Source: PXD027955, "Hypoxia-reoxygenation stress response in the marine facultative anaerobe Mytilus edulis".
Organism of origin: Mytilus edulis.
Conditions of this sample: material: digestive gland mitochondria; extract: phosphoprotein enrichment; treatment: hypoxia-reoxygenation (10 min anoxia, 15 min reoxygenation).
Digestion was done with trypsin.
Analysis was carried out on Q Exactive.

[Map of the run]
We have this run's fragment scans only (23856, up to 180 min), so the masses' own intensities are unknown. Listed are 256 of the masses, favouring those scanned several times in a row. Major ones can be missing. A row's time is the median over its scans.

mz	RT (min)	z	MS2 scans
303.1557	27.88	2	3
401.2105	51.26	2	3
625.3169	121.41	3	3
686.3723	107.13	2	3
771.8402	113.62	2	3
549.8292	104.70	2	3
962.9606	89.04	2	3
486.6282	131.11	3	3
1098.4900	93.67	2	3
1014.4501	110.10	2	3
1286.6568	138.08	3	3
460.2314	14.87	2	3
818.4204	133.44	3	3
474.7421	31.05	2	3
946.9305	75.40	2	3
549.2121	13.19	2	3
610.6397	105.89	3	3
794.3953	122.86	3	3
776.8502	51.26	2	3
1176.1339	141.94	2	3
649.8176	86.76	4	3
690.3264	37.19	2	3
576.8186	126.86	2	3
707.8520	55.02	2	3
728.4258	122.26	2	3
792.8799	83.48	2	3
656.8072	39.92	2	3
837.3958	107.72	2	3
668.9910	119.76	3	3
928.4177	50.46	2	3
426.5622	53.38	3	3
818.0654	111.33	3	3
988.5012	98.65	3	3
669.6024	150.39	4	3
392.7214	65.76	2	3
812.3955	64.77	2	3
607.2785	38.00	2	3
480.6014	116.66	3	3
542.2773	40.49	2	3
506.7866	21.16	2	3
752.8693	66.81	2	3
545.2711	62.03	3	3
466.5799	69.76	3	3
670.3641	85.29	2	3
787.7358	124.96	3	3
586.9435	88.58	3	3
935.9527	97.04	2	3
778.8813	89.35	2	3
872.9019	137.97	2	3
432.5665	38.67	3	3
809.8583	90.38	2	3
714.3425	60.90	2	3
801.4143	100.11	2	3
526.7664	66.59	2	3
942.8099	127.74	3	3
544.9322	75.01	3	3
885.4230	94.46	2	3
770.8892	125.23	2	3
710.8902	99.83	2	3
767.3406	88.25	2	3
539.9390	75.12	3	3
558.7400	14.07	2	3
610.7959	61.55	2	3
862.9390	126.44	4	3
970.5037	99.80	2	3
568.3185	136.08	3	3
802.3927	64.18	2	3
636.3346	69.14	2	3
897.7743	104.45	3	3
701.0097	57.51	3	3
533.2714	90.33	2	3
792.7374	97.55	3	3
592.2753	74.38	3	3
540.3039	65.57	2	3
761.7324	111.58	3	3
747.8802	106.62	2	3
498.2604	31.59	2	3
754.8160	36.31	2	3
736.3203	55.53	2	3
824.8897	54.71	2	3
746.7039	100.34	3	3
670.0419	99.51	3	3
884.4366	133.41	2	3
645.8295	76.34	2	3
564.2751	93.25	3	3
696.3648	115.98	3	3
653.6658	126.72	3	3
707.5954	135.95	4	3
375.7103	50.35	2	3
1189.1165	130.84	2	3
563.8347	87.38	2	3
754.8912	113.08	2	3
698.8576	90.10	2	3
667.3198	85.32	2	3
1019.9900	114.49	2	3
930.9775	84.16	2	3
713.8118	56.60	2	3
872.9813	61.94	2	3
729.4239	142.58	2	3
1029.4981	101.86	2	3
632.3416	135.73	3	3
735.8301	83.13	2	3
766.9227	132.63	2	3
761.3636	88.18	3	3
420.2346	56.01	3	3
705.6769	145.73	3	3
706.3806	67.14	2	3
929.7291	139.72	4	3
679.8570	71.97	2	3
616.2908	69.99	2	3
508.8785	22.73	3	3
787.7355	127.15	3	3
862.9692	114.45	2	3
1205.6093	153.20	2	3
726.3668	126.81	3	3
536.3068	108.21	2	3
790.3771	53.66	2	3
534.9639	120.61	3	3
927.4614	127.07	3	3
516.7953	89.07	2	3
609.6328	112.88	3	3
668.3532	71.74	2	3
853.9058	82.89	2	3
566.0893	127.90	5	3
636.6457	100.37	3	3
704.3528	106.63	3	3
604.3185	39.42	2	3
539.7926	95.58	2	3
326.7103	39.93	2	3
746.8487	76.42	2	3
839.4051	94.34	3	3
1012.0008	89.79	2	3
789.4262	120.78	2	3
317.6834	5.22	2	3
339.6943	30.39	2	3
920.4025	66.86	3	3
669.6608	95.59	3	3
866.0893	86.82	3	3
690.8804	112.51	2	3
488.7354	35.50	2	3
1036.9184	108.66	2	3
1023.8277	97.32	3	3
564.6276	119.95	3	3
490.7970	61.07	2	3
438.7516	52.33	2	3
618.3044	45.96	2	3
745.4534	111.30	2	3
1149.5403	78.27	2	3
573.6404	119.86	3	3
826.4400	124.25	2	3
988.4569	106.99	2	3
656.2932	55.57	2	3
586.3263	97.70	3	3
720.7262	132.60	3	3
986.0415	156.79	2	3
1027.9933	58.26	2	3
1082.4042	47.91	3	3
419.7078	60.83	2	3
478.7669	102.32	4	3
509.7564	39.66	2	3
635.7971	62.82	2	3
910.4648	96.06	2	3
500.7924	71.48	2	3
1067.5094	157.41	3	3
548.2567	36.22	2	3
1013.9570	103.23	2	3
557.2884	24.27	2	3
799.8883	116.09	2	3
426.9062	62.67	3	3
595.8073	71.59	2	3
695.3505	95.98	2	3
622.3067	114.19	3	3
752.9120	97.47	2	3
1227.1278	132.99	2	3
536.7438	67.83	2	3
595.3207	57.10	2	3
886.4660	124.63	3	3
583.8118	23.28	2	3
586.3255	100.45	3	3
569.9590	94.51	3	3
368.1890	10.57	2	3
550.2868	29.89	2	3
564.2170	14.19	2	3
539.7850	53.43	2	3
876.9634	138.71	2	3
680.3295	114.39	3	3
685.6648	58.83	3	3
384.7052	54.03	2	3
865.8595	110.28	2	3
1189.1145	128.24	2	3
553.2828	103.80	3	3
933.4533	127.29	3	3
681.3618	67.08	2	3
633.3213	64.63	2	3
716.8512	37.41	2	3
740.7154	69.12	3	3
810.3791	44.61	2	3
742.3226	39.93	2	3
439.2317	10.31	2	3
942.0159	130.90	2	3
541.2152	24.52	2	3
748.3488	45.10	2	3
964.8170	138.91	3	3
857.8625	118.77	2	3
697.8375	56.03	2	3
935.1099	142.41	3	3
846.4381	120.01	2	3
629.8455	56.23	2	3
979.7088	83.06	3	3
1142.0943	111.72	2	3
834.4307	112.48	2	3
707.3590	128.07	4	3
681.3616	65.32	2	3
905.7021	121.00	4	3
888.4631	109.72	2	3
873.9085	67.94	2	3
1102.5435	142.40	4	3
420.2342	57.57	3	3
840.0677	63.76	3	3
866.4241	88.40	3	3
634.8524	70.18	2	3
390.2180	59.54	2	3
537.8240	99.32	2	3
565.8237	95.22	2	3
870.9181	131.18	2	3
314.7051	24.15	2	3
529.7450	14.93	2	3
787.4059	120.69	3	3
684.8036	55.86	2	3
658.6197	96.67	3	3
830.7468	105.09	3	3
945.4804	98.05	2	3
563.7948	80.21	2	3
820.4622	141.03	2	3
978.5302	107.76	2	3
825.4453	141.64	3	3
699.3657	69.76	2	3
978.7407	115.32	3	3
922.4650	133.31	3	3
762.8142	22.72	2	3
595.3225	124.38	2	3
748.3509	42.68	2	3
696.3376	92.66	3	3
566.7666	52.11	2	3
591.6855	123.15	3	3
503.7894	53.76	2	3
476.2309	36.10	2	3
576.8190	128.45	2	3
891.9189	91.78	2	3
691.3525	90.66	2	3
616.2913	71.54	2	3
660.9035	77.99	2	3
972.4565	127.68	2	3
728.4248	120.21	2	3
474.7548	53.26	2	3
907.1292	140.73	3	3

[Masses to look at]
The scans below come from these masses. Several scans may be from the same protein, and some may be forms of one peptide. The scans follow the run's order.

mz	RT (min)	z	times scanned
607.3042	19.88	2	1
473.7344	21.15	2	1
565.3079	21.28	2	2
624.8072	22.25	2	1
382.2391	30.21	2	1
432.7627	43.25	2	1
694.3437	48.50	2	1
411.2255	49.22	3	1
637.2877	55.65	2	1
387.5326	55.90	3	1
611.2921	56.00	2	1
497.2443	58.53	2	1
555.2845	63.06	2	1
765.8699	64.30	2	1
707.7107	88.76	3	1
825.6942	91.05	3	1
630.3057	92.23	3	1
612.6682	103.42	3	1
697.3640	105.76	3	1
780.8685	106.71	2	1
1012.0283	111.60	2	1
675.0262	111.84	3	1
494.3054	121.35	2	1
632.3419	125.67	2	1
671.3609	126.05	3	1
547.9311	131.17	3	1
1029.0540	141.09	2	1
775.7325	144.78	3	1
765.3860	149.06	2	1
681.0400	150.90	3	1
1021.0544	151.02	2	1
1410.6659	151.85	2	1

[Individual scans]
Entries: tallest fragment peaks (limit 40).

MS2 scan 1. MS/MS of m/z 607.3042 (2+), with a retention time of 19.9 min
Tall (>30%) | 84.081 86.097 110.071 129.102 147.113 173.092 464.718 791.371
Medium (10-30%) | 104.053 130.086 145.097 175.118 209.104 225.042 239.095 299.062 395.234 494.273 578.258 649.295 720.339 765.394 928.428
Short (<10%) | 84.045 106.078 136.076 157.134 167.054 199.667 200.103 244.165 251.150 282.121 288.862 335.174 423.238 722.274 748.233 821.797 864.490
Match: TALHAAAENGMK (very strong, 99%)
From: ANKRD50 (MEDL_17266, A0A8S3R145)
Peak labels: y1 (147.113) | y3 (335.174) | y5 (578.258) | y6 (649.295) | y7 (720.339) | y8 (791.371) | y9 (928.428) | y9++ (464.718) | b2 (173.092) | b4 (423.238) | b5 (494.273) | b8 (765.394) | y1-H2O (129.102) | y1-NH3 (130.086) | a2 (145.097) | internal HA (209.104) | internal LH (251.150) | imm(E-H2O) (84.045) | imm(K-NH3) (84.081) | imm(L/I) (86.097) | imm(M) (104.053) | imm(H) (110.071)

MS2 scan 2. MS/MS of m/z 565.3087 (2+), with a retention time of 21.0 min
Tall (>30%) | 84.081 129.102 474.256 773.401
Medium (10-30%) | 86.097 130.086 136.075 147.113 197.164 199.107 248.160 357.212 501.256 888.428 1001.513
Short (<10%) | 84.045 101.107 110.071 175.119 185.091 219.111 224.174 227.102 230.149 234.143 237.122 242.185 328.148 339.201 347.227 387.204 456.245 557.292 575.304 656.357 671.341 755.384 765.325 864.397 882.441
Match: KLDPTTPETK (very strong, 99%)
From: Elongation factor 1-gamma (MEDL_43328, A0A8S3TL22)
Peak labels: y1 (147.113) | y2 (248.160) | y4 (474.256) | y5 (575.304) | y7 (773.401) | y7++ (387.204) | y8 (888.428) | y9 (1001.513) | y9++ (501.256) | b2 (242.185) | b3 (357.212) | b6 (656.357) | y1-H2O (129.102) | y1-NH3 (130.086) | y2-H2O (230.149) | y4-H2O (456.245) | y5-H2O (557.292) | y7-H2O (755.384) | b2-H2O (224.174) | b3-H2O (339.201) | a1 (101.107) | internal PT (199.107) | internal PE (227.102) | internal TPE (328.148) | imm(E-H2O) (84.045) | imm(K-NH3) (84.081) | imm(L/I) (86.097)

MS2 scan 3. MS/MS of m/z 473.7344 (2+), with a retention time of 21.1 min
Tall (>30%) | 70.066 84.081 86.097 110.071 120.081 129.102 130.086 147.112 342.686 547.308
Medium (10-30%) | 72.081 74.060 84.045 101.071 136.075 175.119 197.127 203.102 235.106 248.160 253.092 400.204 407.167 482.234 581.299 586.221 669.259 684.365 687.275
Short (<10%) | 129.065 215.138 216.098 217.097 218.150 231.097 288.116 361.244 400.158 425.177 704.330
Match: FDHGETIK (very strong, 99%)
From: SLC8A (MEDL_51639, A0A8S3U1S0)
Peak labels: y1 (147.112) | y3 (361.244) | y5 (547.308) | y6 (684.365) | y6++ (342.686) | y7++ (400.204) | b3 (400.158) | b5 (586.221) | b6 (687.275) | y1-H2O (129.102) | y1-NH3 (130.086) | b6-H2O (669.259) | a2 (235.106) | internal TI-H2O (197.127) | internal ET-CO (203.102) | internal TI (215.138) | internal ET (231.097) | internal DH (253.092) | internal GET (288.116) | internal HGET (425.177) | imm(T) (74.060) | imm(E-H2O) (84.045) | imm(K-NH3) (84.081) | imm(L/I) (86.097) | imm(H) (110.071) | imm(F) (120.081)

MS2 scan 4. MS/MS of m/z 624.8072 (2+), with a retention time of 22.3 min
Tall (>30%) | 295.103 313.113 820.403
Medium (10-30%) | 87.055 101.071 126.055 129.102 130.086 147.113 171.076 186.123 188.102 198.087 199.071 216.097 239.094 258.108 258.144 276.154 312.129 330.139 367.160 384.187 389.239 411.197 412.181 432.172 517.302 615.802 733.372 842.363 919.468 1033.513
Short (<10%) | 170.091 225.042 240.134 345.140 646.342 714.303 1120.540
Match: QSNVSSEQIEK (very strong, 99%)
From: Eukaryotic translation initiation factor 3 subunit B (MEDL_25390, A0A8S3RQG0)
Peak labels: y1 (147.113) | y2 (276.154) | y3 (389.239) | y4 (517.302) | y5 (646.342) | y6 (733.372) | y7 (820.403) | y8 (919.468) | y9 (1033.513) | y10 (1120.540) | b2 (216.097) | b3 (330.139) | y1-H2O (129.102) | y1-NH3 (130.086) | y2-H2O (258.144) | b2-H2O (198.087) | b2-NH3 (199.071) | b3-H2O (312.129) | b3-NH3 (313.113) | b4-H2O (411.197) | b4-NH3 (412.181) | b7-H2O (714.303) | b8-H2O (842.363) | a1 (101.071) | a2 (188.102) | prec-H2O++ (615.802) | internal EQ (258.108) | internal SEQ (345.140) | internal SSEQ (432.172) | imm(N) (87.055)

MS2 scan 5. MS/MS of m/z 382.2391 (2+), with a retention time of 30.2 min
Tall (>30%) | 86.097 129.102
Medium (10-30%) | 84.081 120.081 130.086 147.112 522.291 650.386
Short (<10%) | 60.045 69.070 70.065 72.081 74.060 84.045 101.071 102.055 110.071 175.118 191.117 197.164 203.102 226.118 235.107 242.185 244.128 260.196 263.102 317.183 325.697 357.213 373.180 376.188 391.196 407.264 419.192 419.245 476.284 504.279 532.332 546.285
Match: IYGGILK (very weak, 20%); SVAVFIK (very weak, 10%); something else (moderate, 70%)
Peak labels (best match): y1 (147.112) | y2 (260.196) | y6 (650.386) | y6++ (325.697) | b4 (391.196) | b5 (504.279) | y1-H2O (129.102) | y1-NH3 (130.086) | y2-H2O (242.185) | y6-NH3++ (317.183) | a5 (476.284) | imm(K-NH3) (84.081) | imm(L/I) (86.097)

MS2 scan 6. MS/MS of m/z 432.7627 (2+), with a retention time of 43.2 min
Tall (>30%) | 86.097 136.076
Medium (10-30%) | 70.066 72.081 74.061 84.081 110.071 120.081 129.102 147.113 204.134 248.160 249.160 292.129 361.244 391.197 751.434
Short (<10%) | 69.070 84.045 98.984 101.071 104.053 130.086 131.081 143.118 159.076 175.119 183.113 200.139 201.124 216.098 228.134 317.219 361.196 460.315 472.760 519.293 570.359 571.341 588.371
Match: IYQVITK (very strong, 99%)
From: Armadillo repeat-containing domain-containing protein (MEDL_34993, A0A8S3SIK3)
Peak labels: y1 (147.113) | y2 (248.160) | y3 (361.244) | y4 (460.315) | y5 (588.371) | y6 (751.434) | y1-H2O (129.102) | y1-NH3 (130.086) | y5-H2O (570.359) | y5-NH3 (571.341) | a2 (249.160) | internal QV-CO (200.139) | internal QV (228.134) | internal YQ (292.129) | internal YQV (391.197) | imm(V) (72.081) | imm(T) (74.061) | imm(Q-NH3) (84.045) | imm(K-NH3) (84.081) | imm(L/I) (86.097) | imm(Q) (101.071) | imm(Y) (136.076)

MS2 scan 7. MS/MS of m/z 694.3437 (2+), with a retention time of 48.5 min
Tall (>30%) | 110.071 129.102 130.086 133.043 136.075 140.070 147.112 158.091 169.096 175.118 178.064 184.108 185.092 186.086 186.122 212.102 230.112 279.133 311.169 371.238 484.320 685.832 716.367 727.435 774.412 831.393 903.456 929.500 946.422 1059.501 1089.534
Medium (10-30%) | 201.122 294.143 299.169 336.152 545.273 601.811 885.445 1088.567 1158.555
Match: QTVLDDNNNNLK (very strong, 99%)
From: Flavin-containing monooxygenase (MEDL_51277, A0A8S3UDA5)
Peak labels: y1 (147.112) | y6 (716.367) | y7 (831.393) | y8 (946.422) | y9 (1059.501) | b2 (230.112) | y1-H2O (129.102) | y1-NH3 (130.086) | b2-H2O (212.102) | b3-H2O (311.169) | prec-NH3++ (685.832)

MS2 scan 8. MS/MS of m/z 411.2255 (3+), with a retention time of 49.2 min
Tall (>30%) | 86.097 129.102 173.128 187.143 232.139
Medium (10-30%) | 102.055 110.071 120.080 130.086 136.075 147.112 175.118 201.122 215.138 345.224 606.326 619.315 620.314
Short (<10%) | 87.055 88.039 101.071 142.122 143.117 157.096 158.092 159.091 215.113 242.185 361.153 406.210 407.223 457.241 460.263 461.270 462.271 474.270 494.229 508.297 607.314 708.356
Match: KLSLSDNEIGR (very strong, 99%)
From: SCRIB (MEDL_7236, A0A8S3QBG6)
Peak labels: y1 (175.118) | y2 (232.139) | y3 (345.224) | y4 (474.270) | b2 (242.185) | y1-NH3 (158.092) | y2-NH3 (215.113) | y4-NH3 (457.241) | imm(L/I) (86.097) | imm(N) (87.055) | imm(D) (88.039) | imm(E) (102.055)

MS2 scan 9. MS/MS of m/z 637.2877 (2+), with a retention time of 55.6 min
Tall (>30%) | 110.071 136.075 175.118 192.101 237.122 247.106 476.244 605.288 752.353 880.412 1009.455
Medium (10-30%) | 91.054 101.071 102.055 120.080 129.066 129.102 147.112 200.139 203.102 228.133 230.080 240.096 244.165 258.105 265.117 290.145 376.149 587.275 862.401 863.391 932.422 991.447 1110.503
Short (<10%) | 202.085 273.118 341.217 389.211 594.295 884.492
Match: YTEQFESVDR (very strong, 99%)
From: Eukaryotic translation initiation factor 3 subunit B (MEDL_25390, A0A8S3RQG0)
Peak labels: y1 (175.118) | y2 (290.145) | y3 (389.211) | y4 (476.244) | y5 (605.288) | y6 (752.353) | y7 (880.412) | y8 (1009.455) | y9 (1110.503) | b2 (265.117) | y2-NH3 (273.118) | y5-H2O (587.275) | y7-H2O (862.401) | y7-NH3 (863.391) | y8-H2O (991.447) | b2-H2O (247.106) | b3-H2O (376.149) | a2 (237.122) | internal EQ-H2O (240.096) | internal EQ (258.105) | imm(Q) (101.071) | imm(E) (102.055) | imm(F) (120.080) | imm(Y) (136.075)

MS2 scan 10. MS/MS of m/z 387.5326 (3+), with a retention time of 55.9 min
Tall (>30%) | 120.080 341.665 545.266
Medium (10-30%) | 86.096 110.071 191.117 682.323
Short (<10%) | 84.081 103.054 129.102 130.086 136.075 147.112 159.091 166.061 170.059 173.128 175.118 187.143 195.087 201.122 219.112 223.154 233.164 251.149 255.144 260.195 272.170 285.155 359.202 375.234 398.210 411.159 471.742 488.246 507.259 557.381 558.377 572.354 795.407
Match: FAFIHGESPR (very strong, 99%)
From: Eukaryotic translation initiation factor 3 subunit B (MEDL_25390, A0A8S3RQG0)
Peak labels: y1 (175.118) | y2 (272.170) | y3 (359.202) | y4 (488.246) | y5 (545.266) | y6 (682.323) | y6++ (341.665) | y7 (795.407) | y7++ (398.210) | y8++ (471.742) | y9++ (507.259) | b2 (219.112) | y2-NH3 (255.144) | a2 (191.117) | internal HG (195.087) | internal IH-CO (223.154) | internal IH (251.149) | internal HGES (411.159) | imm(L/I) (86.096) | imm(H) (110.071) | imm(F) (120.080)

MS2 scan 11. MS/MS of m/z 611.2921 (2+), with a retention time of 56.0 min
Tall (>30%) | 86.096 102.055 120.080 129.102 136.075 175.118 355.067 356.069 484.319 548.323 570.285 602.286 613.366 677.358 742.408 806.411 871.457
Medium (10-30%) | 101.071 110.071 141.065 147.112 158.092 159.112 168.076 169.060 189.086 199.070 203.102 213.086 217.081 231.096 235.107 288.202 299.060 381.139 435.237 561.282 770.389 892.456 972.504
Match: QGTEEELM(+15.99)LR (very strong, 99%)
From: Armadillo repeat-containing domain-containing protein (MEDL_34993, A0A8S3SIK3)
Peak labels: y1 (175.118) | y2 (288.202) | y3 (435.237) | y4 (548.323) | y5 (677.358) | y6 (806.411) | y4-CH4SO (484.319) | y5-CH4SO (613.366) | y6-CH4SO (742.408) | b2-H2O (168.076) | b2-NH3 (169.060) | a1 (101.071) | a2 (158.092) | prec-H2O++ (602.286) | imm(L/I) (86.096) | imm(E) (102.055)

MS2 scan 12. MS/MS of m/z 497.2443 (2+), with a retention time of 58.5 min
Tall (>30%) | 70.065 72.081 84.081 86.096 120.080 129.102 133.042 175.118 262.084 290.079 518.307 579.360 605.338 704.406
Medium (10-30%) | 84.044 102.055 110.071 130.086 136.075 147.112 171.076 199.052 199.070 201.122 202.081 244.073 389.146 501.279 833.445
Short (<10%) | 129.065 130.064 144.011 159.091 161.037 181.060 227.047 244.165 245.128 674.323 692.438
Match: C(+57.02)EVSPFVR (very strong, 99%)
From: ANKRD50 (MEDL_17266, A0A8S3R145)
Peak labels: y1 (175.118) | y4 (518.307) | y5 (605.338) | y6 (704.406) | y7 (833.445) | b2 (290.079) | b3 (389.146) | y4-NH3 (501.279) | a1 (133.042) | a2 (262.084) | internal PF (245.128) | imm(P) (70.065) | imm(V) (72.081) | imm(E-H2O) (84.044) | imm(E) (102.055) | imm(F) (120.080)

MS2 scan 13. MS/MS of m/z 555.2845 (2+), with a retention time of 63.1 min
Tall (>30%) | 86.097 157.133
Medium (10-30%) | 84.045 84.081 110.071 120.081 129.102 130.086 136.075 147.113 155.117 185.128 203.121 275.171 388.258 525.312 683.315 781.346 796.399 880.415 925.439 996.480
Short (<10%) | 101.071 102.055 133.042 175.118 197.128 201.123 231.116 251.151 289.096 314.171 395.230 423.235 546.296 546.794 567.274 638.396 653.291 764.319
Match: LAEIC(+57.02)QTFK (very strong, 99%)
From: ANKRD50 (MEDL_17266, A0A8S3R145)
Peak labels: y1 (147.113) | y3 (395.230) | y5 (683.315) | y6 (796.399) | y7 (925.439) | y8 (996.480) | b2 (185.128) | b3 (314.171) | y1-H2O (129.102) | y1-NH3 (130.086) | a2 (157.133) | internal C(+57.02)Q (289.096) | imm(E-H2O) (84.045) | imm(K-NH3) (84.081) | imm(L/I) (86.097) | imm(Q) (101.071) | imm(E) (102.055) | imm(F) (120.081) | imm(C(cam)) (133.042)

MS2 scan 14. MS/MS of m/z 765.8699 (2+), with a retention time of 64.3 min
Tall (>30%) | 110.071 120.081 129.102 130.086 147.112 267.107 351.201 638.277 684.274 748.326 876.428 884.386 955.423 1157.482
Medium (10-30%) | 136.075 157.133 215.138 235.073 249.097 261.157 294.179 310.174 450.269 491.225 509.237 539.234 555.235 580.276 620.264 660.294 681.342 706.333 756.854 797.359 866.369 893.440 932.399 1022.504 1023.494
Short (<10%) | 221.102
Match: ELEHEQPSMVGFK (very strong, 99%)
From: SLC8A (MEDL_51639, A0A8S3U1S0)
Peak labels: y1 (147.112) | y2 (294.179) | y3 (351.201) | y4 (450.269) | y8 (893.440) | y9 (1022.504) | y10++ (580.276) | b4 (509.237) | b5 (638.277) | y1-H2O (129.102) | y1-NH3 (130.086) | y8-NH3 (876.428) | b4-H2O (491.225) | b5-H2O (620.264) | b6-H2O (748.326) | b8-H2O (932.399) | a2 (215.138) | prec-H2O++ (756.854) | internal EH-H2O (249.097) | internal EH (267.107) | imm(H) (110.071) | imm(F) (120.081)

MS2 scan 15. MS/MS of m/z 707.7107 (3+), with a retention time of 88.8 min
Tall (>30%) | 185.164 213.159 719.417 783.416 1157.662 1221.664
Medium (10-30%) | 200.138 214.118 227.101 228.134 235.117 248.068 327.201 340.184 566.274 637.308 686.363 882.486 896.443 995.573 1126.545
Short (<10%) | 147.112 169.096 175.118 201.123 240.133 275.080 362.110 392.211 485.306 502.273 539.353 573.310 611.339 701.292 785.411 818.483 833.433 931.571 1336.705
Match: VLVNLSC(+57.02)NPELVPHM(+15.99)LAAK (strong, 90%)
From: Armadillo repeat-containing domain-containing protein (MEDL_34993, A0A8S3SIK3)
Peak labels: y1 (147.112) | y6 (686.363) | y7 (783.416) | y7++ (392.211) | y8 (882.486) | y9 (995.573) | y11 (1221.664) | y11++ (611.339) | b2 (213.159) | b5 (539.353) | b10 (1126.545) | y2-H2O (200.138) | y2-NH3 (201.123) | y5-CH4SO (485.306) | y7-CH4SO (719.417) | y8-CH4SO (818.483) | y9-CH4SO (931.571) | y11-CH4SO (1157.662) | y16-H2O++ (896.443) | a2 (185.164) | internal VN (214.118) | internal PE (227.101) | internal NL (228.134) | internal PH (235.117) | internal SC(+57.02) (248.068) | internal C(+57.02)N (275.080) | internal LVN (327.201) | internal PEL (340.184) | internal SC(+57.02)N (362.110) | internal PHM(+15.99)LA (566.274) | internal PHM(+15.99)LAA (637.308)

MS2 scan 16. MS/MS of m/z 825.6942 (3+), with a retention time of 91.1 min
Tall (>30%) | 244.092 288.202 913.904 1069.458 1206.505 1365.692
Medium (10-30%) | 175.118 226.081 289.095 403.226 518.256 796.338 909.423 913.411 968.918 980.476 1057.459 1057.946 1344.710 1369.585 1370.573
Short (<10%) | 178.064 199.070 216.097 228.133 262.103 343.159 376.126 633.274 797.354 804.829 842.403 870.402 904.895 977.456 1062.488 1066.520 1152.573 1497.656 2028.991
Match: SSSVC(+57.02)QSLQQYHC(+57.02)LYDDDLR with an M+1 precursor (strong, 90%)
From: ANKRD50 (MEDL_17266, A0A8S3R145)
Peak labels: y1 (175.118) | y2 (288.202) | y3 (403.226) | y4 (518.256) | y5 (633.274) | y6 (796.338) | y7 (909.423) | y8 (1069.458) | y9 (1206.505) | y10 (1369.585) | y11 (1497.656) | y14++ (913.411) | y15++ (977.456) | y16++ (1057.459) | b3 (262.103) | y12-NH3++ (804.829) | y14-NH3++ (904.895) | y15-NH3++ (968.918) | b3-H2O (244.092) | b4-H2O (343.159) | internal QS (216.097) | internal C(+57.02)Q (289.095) | internal C(+57.02)QS (376.126)

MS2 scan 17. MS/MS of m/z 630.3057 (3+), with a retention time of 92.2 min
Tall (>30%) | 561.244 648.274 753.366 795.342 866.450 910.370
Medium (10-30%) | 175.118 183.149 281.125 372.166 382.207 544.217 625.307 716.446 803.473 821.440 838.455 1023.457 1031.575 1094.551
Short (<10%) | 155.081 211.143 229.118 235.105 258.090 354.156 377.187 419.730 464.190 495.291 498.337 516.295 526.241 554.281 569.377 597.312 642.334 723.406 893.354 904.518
Match: FSHPGVQLIDFSPC(+57.02)ER (very strong, 99%)
From: Eukaryotic translation initiation factor 3 subunit B (MEDL_25390, A0A8S3RQG0)
Peak labels: y1 (175.118) | y3 (464.190) | y4 (561.244) | y4++ (281.125) | y5 (648.274) | y6 (795.342) | y7 (910.370) | y8 (1023.457) | b2 (235.105) | b3 (372.166) | b5 (526.241) | b6 (625.307) | b7 (753.366) | b7++ (377.187) | b8 (866.450) | b10 (1094.551) | y4-NH3 (544.217) | b3-H2O (354.156) | a6 (597.312) | a8 (838.455) | internal PG (155.081) | internal ID (229.118) | internal PC(+57.02) (258.090) | internal PGVQ (382.207) | internal PGVQL (495.291)

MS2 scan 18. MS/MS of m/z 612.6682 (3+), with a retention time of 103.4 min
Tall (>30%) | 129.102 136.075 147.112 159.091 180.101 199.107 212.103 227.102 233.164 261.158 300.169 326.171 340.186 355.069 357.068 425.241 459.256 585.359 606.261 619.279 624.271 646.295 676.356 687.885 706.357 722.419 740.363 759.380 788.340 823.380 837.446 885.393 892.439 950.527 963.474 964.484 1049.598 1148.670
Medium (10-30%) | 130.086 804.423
Match: AGSFVPEVVLDHPELVK (very strong, 99%)
From: BHMT (MEDL_17607, A0A8S3R7I7)
Peak labels: y1 (147.112) | y5 (585.359) | y6 (722.419) | y7 (837.446) | y8 (950.527) | y9 (1049.598) | y10 (1148.670) | y12++ (687.885) | y1-H2O (129.102) | y1-NH3 (130.086) | internal VPE (326.171) | internal PEL (340.186) | internal VPEV (425.241)

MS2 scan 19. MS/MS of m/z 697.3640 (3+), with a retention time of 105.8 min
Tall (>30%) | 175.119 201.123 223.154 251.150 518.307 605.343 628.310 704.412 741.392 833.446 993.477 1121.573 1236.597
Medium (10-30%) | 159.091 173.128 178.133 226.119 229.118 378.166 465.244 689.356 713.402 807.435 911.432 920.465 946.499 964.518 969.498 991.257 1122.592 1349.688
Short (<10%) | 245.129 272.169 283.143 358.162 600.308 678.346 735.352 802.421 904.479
Against scan 12, the neutral mass is about 1096.60 Da heavier. Recurring here: that scan's y1, y4, y5, y6 and y7.
Match: HIVDYLIDKC(+57.02)EVSPFVR (very strong, 99%)
From: ANKRD50 (MEDL_17266, A0A8S3R145)
Peak labels: y1 (175.119) | y4 (518.307) | y5 (605.343) | y6 (704.412) | y7 (833.446) | y8 (993.477) | y9 (1121.573) | y10 (1236.597) | y11 (1349.688) | y15++ (920.465) | b2 (251.150) | b4 (465.244) | b5 (628.310) | b6 (741.392) | b8 (969.498) | a2 (223.154) | a5 (600.308) | internal ID-CO (201.123) | internal ID (229.118) | internal PF (245.129) | internal VDY (378.166)

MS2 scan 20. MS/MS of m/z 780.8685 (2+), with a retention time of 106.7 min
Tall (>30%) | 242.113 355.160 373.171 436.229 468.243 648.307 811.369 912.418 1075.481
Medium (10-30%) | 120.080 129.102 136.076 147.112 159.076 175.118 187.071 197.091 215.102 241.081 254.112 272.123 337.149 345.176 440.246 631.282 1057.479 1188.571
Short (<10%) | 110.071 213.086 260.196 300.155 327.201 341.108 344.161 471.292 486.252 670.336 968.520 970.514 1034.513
Match: (+42.01)-ATGTLYTYPDNFR (very strong, 99%)
From: Elongation factor 1-gamma (MEDL_43328, A0A8S3TL22)
Peak labels: y1 (175.118) | y3 (436.229) | y5 (648.307) | y6 (811.369) | y7 (912.418) | y8 (1075.481) | y9 (1188.571) | b2 (215.102) | b3 (272.123) | b4 (373.171) | b5 (486.252) | y5-NH3 (631.282) | y8-H2O (1057.479) | b2-H2O (197.091) | b3-H2O (254.112) | b4-H2O (355.160) | b5-H2O (468.243) | a4 (345.176) | internal TG (159.076) | internal PD (213.086) | imm(F) (120.080) | imm(Y) (136.076)

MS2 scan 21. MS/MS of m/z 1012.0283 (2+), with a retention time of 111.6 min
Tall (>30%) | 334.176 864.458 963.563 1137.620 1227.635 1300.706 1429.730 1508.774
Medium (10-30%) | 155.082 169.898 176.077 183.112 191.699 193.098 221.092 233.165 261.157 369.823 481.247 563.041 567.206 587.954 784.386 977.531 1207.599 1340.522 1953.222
Match: GYIFIEYSSPVHALEAVK (strong, 90%)
From: Eukaryotic translation initiation factor 3 subunit B (MEDL_25390, A0A8S3RQG0)
Peak labels: y9 (963.563) | y11 (1137.620) | y12 (1300.706) | y13 (1429.730) | b2 (221.092) | b3 (334.176) | b4 (481.247) | a2 (193.098)

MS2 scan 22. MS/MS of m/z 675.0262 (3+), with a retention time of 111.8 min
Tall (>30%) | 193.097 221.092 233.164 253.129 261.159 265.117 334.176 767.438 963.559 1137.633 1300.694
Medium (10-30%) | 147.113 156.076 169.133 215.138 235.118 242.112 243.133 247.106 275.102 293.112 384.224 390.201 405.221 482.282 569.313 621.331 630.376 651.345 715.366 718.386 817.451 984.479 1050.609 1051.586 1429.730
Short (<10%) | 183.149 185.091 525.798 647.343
The same neutral mass as scan 21, at another charge and at about the same time. The peaks in common include scan 21's b2, b3, y9, y11, y12 and y13.
Match: GYIFIEYSSPVHALEAVK (strong, 90%)
From: Eukaryotic translation initiation factor 3 subunit B (MEDL_25390, A0A8S3RQG0)
Peak labels: y1 (147.113) | y6 (630.376) | y7 (767.438) | y7++ (384.224) | y9 (963.559) | y9++ (482.282) | y10 (1050.609) | y10++ (525.798) | y11 (1137.633) | y11++ (569.313) | y12 (1300.694) | y13 (1429.730) | y13++ (715.366) | b2 (221.092) | b3 (334.176) | a2 (193.097) | internal SP (185.091) | internal IE-CO (215.138) | internal IF-CO (233.164) | internal IE (243.133) | internal IF (261.159) | internal EY-CO (265.117) | internal EY-H2O (275.102) | internal EY (293.112) | internal FIE (390.201) | internal PVHA (405.221)

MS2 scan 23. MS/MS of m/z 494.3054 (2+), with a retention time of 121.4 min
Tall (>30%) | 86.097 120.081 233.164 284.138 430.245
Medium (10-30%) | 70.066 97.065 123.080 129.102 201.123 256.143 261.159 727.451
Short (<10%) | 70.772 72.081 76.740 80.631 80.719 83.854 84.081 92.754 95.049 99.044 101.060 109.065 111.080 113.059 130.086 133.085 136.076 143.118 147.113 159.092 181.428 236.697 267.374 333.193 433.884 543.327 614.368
Match: LFLALPWK (very strong, 99%)
From: Flavin-containing monooxygenase (MEDL_51277, A0A8S3UDA5)
Peak labels: y1 (147.113) | y2 (333.193) | y3 (430.245) | y4 (543.327) | y5 (614.368) | y6 (727.451) | b2 (261.159) | y1-H2O (129.102) | y1-NH3 (130.086) | a2 (233.164) | internal PW-CO (256.143) | internal PW (284.138) | imm(P) (70.066) | imm(K-NH3) (84.081) | imm(L/I) (86.097) | imm(F) (120.081) | imm(W) (159.092)

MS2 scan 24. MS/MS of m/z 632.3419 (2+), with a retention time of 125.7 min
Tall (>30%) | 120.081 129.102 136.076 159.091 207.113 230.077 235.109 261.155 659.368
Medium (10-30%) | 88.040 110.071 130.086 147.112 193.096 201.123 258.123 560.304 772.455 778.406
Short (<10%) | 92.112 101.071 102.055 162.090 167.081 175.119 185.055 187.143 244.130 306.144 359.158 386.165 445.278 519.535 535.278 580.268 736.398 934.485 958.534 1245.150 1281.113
Match: SFAWLVDAINK (very strong, 99%)
From: Uncharacterized protein (MEDL_41533, A0A8S3T428)
Peak labels: y1 (147.112) | y2 (261.155) | y4 (445.278) | y5 (560.304) | y6 (659.368) | y7 (772.455) | y8 (958.534) | b2 (235.109) | b3 (306.144) | y1-H2O (129.102) | y1-NH3 (130.086) | y2-NH3 (244.130) | a2 (207.113) | internal AW (258.123) | imm(D) (88.040) | imm(F) (120.081) | imm(W) (159.091)

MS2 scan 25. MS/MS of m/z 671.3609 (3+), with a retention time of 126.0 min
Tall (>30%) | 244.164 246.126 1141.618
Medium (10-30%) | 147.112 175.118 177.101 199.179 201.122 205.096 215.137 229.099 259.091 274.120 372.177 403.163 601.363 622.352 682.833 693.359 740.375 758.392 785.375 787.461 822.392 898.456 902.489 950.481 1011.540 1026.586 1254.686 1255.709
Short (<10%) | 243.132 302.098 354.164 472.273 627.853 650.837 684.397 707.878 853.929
Match: C(+57.02)LEELLLDANQLKDLPK (very strong, 99%)
From: SCRIB (MEDL_7236, A0A8S3QBG6)
Peak labels: y1 (147.112) | y2 (244.164) | y4 (472.273) | y9 (1026.586) | y10 (1141.618) | y11 (1254.686) | y11++ (627.853) | y12++ (684.397) | b2 (274.120) | b3 (403.163) | a2 (246.126) | internal LE-CO (215.137) | internal LE (243.132) | internal EE (259.091) | internal LEE-H2O (354.164) | internal LEE (372.177)

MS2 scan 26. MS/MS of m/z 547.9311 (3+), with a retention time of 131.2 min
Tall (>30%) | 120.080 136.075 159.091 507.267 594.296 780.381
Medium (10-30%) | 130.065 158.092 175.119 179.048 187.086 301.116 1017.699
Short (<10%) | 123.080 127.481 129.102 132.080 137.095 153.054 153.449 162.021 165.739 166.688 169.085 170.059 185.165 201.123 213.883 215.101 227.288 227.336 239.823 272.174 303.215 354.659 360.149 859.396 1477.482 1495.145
Match: VDNAYWIWSFQGR (strong, 90%)
From: Eukaryotic translation initiation factor 3 subunit B (MEDL_25390, A0A8S3RQG0)
Peak labels: y1 (175.119) | y4 (507.267) | y5 (594.296) | y6 (780.381) | b2 (215.101) | y1-NH3 (158.092) | internal DNA (301.116) | imm(F) (120.080) | imm(Y) (136.075) | imm(W) (159.091)

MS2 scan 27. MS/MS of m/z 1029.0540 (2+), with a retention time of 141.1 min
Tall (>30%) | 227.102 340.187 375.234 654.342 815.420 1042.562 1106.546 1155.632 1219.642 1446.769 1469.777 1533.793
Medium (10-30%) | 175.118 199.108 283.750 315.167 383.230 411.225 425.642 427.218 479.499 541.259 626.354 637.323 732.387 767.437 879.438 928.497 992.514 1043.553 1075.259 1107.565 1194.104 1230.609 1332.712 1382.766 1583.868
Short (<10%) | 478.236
Match: IAPEISNLINLM(+15.99)ELDISR (very strong, 99%)
From: SCRIB (MEDL_7236, A0A8S3QBG6)
Peak labels: y1 (175.118) | y3 (375.234) | y6 (732.387) | y7 (879.438) | y8 (992.514) | y9 (1106.546) | y10 (1219.642) | y11 (1332.712) | y12 (1446.769) | y13 (1533.793) | b4 (411.225) | y10-CH4SO (1155.632) | y12-CH4SO (1382.766) | y14-NH3++ (815.420) | a4 (383.230) | internal ISN (315.167) | internal PEI (340.187) | internal PEIS (427.218) | internal PEISN (541.259) | internal PEISNL (654.342)

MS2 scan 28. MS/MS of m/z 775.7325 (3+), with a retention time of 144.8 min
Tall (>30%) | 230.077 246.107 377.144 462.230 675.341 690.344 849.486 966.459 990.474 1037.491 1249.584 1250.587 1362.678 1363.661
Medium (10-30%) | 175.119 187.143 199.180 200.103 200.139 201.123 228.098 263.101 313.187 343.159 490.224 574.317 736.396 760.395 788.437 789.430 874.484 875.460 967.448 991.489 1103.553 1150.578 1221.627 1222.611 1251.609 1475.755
Match: KADFEVFEALALDSLNVNNSK with an M+1 precursor (very strong, 99%)
From: 5'-AMP-activated protein kinase subunit beta-1 (MEDL_69227, A0A8S3VSW5)
Peak labels: y6 (675.341) | y7 (788.437) | y8 (875.460) | y9 (990.474) | y10 (1103.553) | b2 (200.139) | b4 (462.230) | b6 (690.344) | b8 (966.459) | b9 (1037.491) | b10 (1150.578) | b11 (1221.627)

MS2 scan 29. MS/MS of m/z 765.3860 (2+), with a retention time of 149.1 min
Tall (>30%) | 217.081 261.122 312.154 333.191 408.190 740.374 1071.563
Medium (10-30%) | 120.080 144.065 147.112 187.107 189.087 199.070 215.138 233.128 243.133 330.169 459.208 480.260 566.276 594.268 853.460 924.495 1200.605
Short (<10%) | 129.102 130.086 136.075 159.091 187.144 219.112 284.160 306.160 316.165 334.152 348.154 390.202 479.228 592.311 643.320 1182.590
Match: DTLEFALPYFWK (very strong, 99%)
From: Elongation factor 1-gamma (MEDL_43328, A0A8S3TL22)
Peak labels: y1 (147.112) | y2 (333.191) | y3 (480.260) | y4 (643.320) | y5 (740.374) | y6 (853.460) | y7 (924.495) | y8 (1071.563) | y9 (1200.605) | b2 (217.081) | b3 (330.169) | b4 (459.208) | y1-H2O (129.102) | y1-NH3 (130.086) | y2-NH3 (316.165) | y9-H2O (1182.590) | b2-H2O (199.070) | b3-H2O (312.154) | a2 (189.087) | internal TL-CO (187.144) | internal TL (215.138) | internal FA (219.112) | internal PY-CO (233.128) | internal LE (243.133) | internal PY (261.122) | internal FW-CO (306.160) | internal FW (334.152) | internal EFA (348.154) | internal LEF (390.202) | internal PYF (408.190) | internal PYFW (594.268) | imm(F) (120.080) | imm(Y) (136.075) | imm(W) (159.091)

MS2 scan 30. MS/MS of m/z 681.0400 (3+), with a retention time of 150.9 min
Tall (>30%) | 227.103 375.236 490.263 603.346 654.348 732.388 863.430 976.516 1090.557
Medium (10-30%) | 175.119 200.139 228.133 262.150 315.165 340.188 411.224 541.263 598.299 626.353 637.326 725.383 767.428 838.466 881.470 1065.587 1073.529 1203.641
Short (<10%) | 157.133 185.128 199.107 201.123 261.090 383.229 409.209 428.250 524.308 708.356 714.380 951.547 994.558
Compared with scan 27, this peptide measures about 16.00 Da lighter. Recurring here: that scan's b4, y1, y3 and y6. Shifted by that mass: that scan's y7 to 863.430, y8 to 976.516, y9 to 1090.557, y10 to 1203.641.
Match: IAPEISNLINLMELDISR (very strong, 99%)
From: SCRIB (MEDL_7236, A0A8S3QBG6)
Peak labels: y1 (175.119) | y2 (262.150) | y3 (375.236) | y4 (490.263) | y5 (603.346) | y6 (732.388) | y7 (863.430) | y8 (976.516) | y9 (1090.557) | y10 (1203.641) | b2 (185.128) | b4 (411.224) | b5 (524.308) | b7 (725.383) | b8 (838.466) | b9 (951.547) | b10 (1065.587) | y6-H2O (714.380) | y9-NH3 (1073.529) | b7-NH3 (708.356) | a2 (157.133) | a4 (383.229) | internal PE-CO (199.107) | internal NL-CO (200.139) | internal IS (201.123) | internal PE (227.103) | internal NL (228.133) | internal ME (261.090) | internal ISN (315.165) | internal PEI (340.188) | internal ISNL (428.250) | internal PEISN (541.263) | internal PEISNL (654.348)

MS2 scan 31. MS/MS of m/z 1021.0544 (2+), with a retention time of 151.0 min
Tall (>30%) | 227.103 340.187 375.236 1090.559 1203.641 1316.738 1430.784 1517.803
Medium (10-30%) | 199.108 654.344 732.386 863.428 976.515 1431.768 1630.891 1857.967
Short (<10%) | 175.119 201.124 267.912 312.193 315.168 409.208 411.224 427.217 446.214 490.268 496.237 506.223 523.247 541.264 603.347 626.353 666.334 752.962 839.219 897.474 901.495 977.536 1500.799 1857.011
The same neutral mass as scan 30, in a different charge state and at about the same time. The peaks in common include that scan's y3, y4, y5, y6, y7, y8, y9 and y10.
Match: IAPEISNLINLMELDISR (very strong, 99%)
From: SCRIB (MEDL_7236, A0A8S3QBG6)
Peak labels: y1 (175.119) | y3 (375.236) | y4 (490.268) | y5 (603.347) | y6 (732.386) | y7 (863.428) | y8 (976.515) | y9 (1090.559) | y10 (1203.641) | y11 (1316.738) | y12 (1430.784) | y13 (1517.803) | y14 (1630.891) | b4 (411.224) | internal PE-CO (199.108) | internal IS (201.124) | internal PE (227.103) | internal ISN (315.168) | internal PEI (340.187) | internal PEIS (427.217) | internal PEISN (541.264) | internal PEISNL (654.344)

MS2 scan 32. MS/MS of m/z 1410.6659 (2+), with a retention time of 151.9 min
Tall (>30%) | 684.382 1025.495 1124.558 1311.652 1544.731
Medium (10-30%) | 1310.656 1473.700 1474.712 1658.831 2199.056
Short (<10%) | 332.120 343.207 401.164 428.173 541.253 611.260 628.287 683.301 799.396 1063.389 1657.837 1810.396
Match: DFSWSPTDNLIAYWVPEDQNVPAR (strong, 90%)
From: Eukaryotic translation initiation factor 3 subunit B (MEDL_25390, A0A8S3RQG0)
Peak labels: y3 (343.207) | y6 (684.382) | y7 (799.396) | y9 (1025.495) | y10 (1124.558) | y11 (1310.656) | y12 (1473.700) | y13 (1544.731) | y14 (1657.837) | b3-H2O (332.120) | internal SPTD (401.164) | internal PTDN (428.173) | y11 13C (1311.652) | y12 13C (1474.712)

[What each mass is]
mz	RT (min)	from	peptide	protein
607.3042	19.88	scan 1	TALHAAAENGMK	ANKRD50 (A0A8S3R145)
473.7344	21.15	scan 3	FDHGETIK	SLC8A (A0A8S3U1S0)
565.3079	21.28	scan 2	KLDPTTPETK	Elongation factor 1-gamma (A0A8S3TL22)
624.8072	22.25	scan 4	QSNVSSEQIEK	Eukaryotic translation initiation factor 3 subunit B (A0A8S3RQG0)
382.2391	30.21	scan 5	IYGGILK (only a guess)	-
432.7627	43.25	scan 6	IYQVITK	Armadillo repeat-containing domain-containing protein (A0A8S3SIK3)
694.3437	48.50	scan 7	QTVLDDNNNNLK	Flavin-containing monooxygenase (A0A8S3UDA5)
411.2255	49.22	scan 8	KLSLSDNEIGR	SCRIB (A0A8S3QBG6)
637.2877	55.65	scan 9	YTEQFESVDR	Eukaryotic translation initiation factor 3 subunit B (A0A8S3RQG0)
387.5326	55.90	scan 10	FAFIHGESPR	Eukaryotic translation initiation factor 3 subunit B (A0A8S3RQG0)
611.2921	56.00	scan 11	QGTEEELM(+15.99)LR	Armadillo repeat-containing domain-containing protein (A0A8S3SIK3)
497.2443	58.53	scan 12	C(+57.02)EVSPFVR	ANKRD50 (A0A8S3R145)
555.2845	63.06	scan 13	LAEIC(+57.02)QTFK	ANKRD50 (A0A8S3R145)
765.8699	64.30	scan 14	ELEHEQPSMVGFK	SLC8A (A0A8S3U1S0)
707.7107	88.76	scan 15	VLVNLSC(+57.02)NPELVPHM(+15.99)LAAK	Armadillo repeat-containing domain-containing protein (A0A8S3SIK3)
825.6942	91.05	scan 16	SSSVC(+57.02)QSLQQYHC(+57.02)LYDDDLR with an M+1 precursor	ANKRD50 (A0A8S3R145)
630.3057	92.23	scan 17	FSHPGVQLIDFSPC(+57.02)ER	Eukaryotic translation initiation factor 3 subunit B (A0A8S3RQG0)
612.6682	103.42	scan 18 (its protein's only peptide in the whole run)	AGSFVPEVVLDHPELVK	BHMT (A0A8S3R7I7) (rests on one peptide)
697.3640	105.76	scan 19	HIVDYLIDKC(+57.02)EVSPFVR	ANKRD50 (A0A8S3R145)
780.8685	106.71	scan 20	(+42.01)-ATGTLYTYPDNFR	Elongation factor 1-gamma (A0A8S3TL22)
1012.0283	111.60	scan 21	GYIFIEYSSPVHALEAVK	Eukaryotic translation initiation factor 3 subunit B (A0A8S3RQG0)
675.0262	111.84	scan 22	GYIFIEYSSPVHALEAVK	Eukaryotic translation initiation factor 3 subunit B (A0A8S3RQG0)
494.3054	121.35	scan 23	LFLALPWK	Flavin-containing monooxygenase (A0A8S3UDA5)
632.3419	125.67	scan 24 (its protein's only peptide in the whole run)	SFAWLVDAINK	Uncharacterized protein (A0A8S3T428) (rests on one peptide)
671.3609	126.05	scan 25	C(+57.02)LEELLLDANQLKDLPK	SCRIB (A0A8S3QBG6)
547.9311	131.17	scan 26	VDNAYWIWSFQGR	Eukaryotic translation initiation factor 3 subunit B (A0A8S3RQG0)
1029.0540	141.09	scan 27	IAPEISNLINLM(+15.99)ELDISR	SCRIB (A0A8S3QBG6)
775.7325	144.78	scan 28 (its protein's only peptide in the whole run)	KADFEVFEALALDSLNVNNSK with an M+1 precursor	5'-AMP-activated protein kinase subunit beta-1 (A0A8S3VSW5) (rests on one peptide)
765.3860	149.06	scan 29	DTLEFALPYFWK	Elongation factor 1-gamma (A0A8S3TL22)
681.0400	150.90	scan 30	IAPEISNLINLMELDISR	SCRIB (A0A8S3QBG6)
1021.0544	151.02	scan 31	IAPEISNLINLMELDISR	SCRIB (A0A8S3QBG6)
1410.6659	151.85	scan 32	DFSWSPTDNLIAYWVPEDQNVPAR	Eukaryotic translation initiation factor 3 subunit B (A0A8S3RQG0)

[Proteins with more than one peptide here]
- Scans 1, 12, 13, 16 and 19: 5 peptides of ANKRD50 (MEDL_17266, A0A8S3R145). These scans cover residues 25-53 and 435-463 of its 880 residues.
- Scans 2, 20 and 29: 3 peptides of Elongation factor 1-gamma (MEDL_43328, A0A8S3TL22). These scans cover residues 2-14, 288-299 and 374-383 of its 408 residues.
- Scans 3 and 14: 2 peptides of SLC8A (MEDL_51639, A0A8S3U1S0). These scans cover residues 180-192 and 488-495 of its 762 residues.
- Scans 4, 9, 10, 17, 21, 22, 26 and 32: 7 peptides of Eukaryotic translation initiation factor 3 subunit B (MEDL_25390, A0A8S3RQG0). These scans cover residues 111-128, 251-266, 349-372, 467-476, 566-578, 616-625 and 628-638 of its 699 residues.
- Scans 6, 11 and 15: 3 peptides of Armadillo repeat-containing domain-containing protein (MEDL_34993, A0A8S3SIK3). These scans cover residues 386-404, 415-424 and 492-498 of its 498 residues.
- Scans 7 and 23: 2 peptides of Flavin-containing monooxygenase (MEDL_51277, A0A8S3UDA5). These scans cover residues 190-197 and 270-281 of its 318 residues.
- Scans 8, 25, 27, 30 and 31: 3 peptides of SCRIB (MEDL_7236, A0A8S3QBG6). These scans cover residues 38-54 and 64-92 of its 230 residues.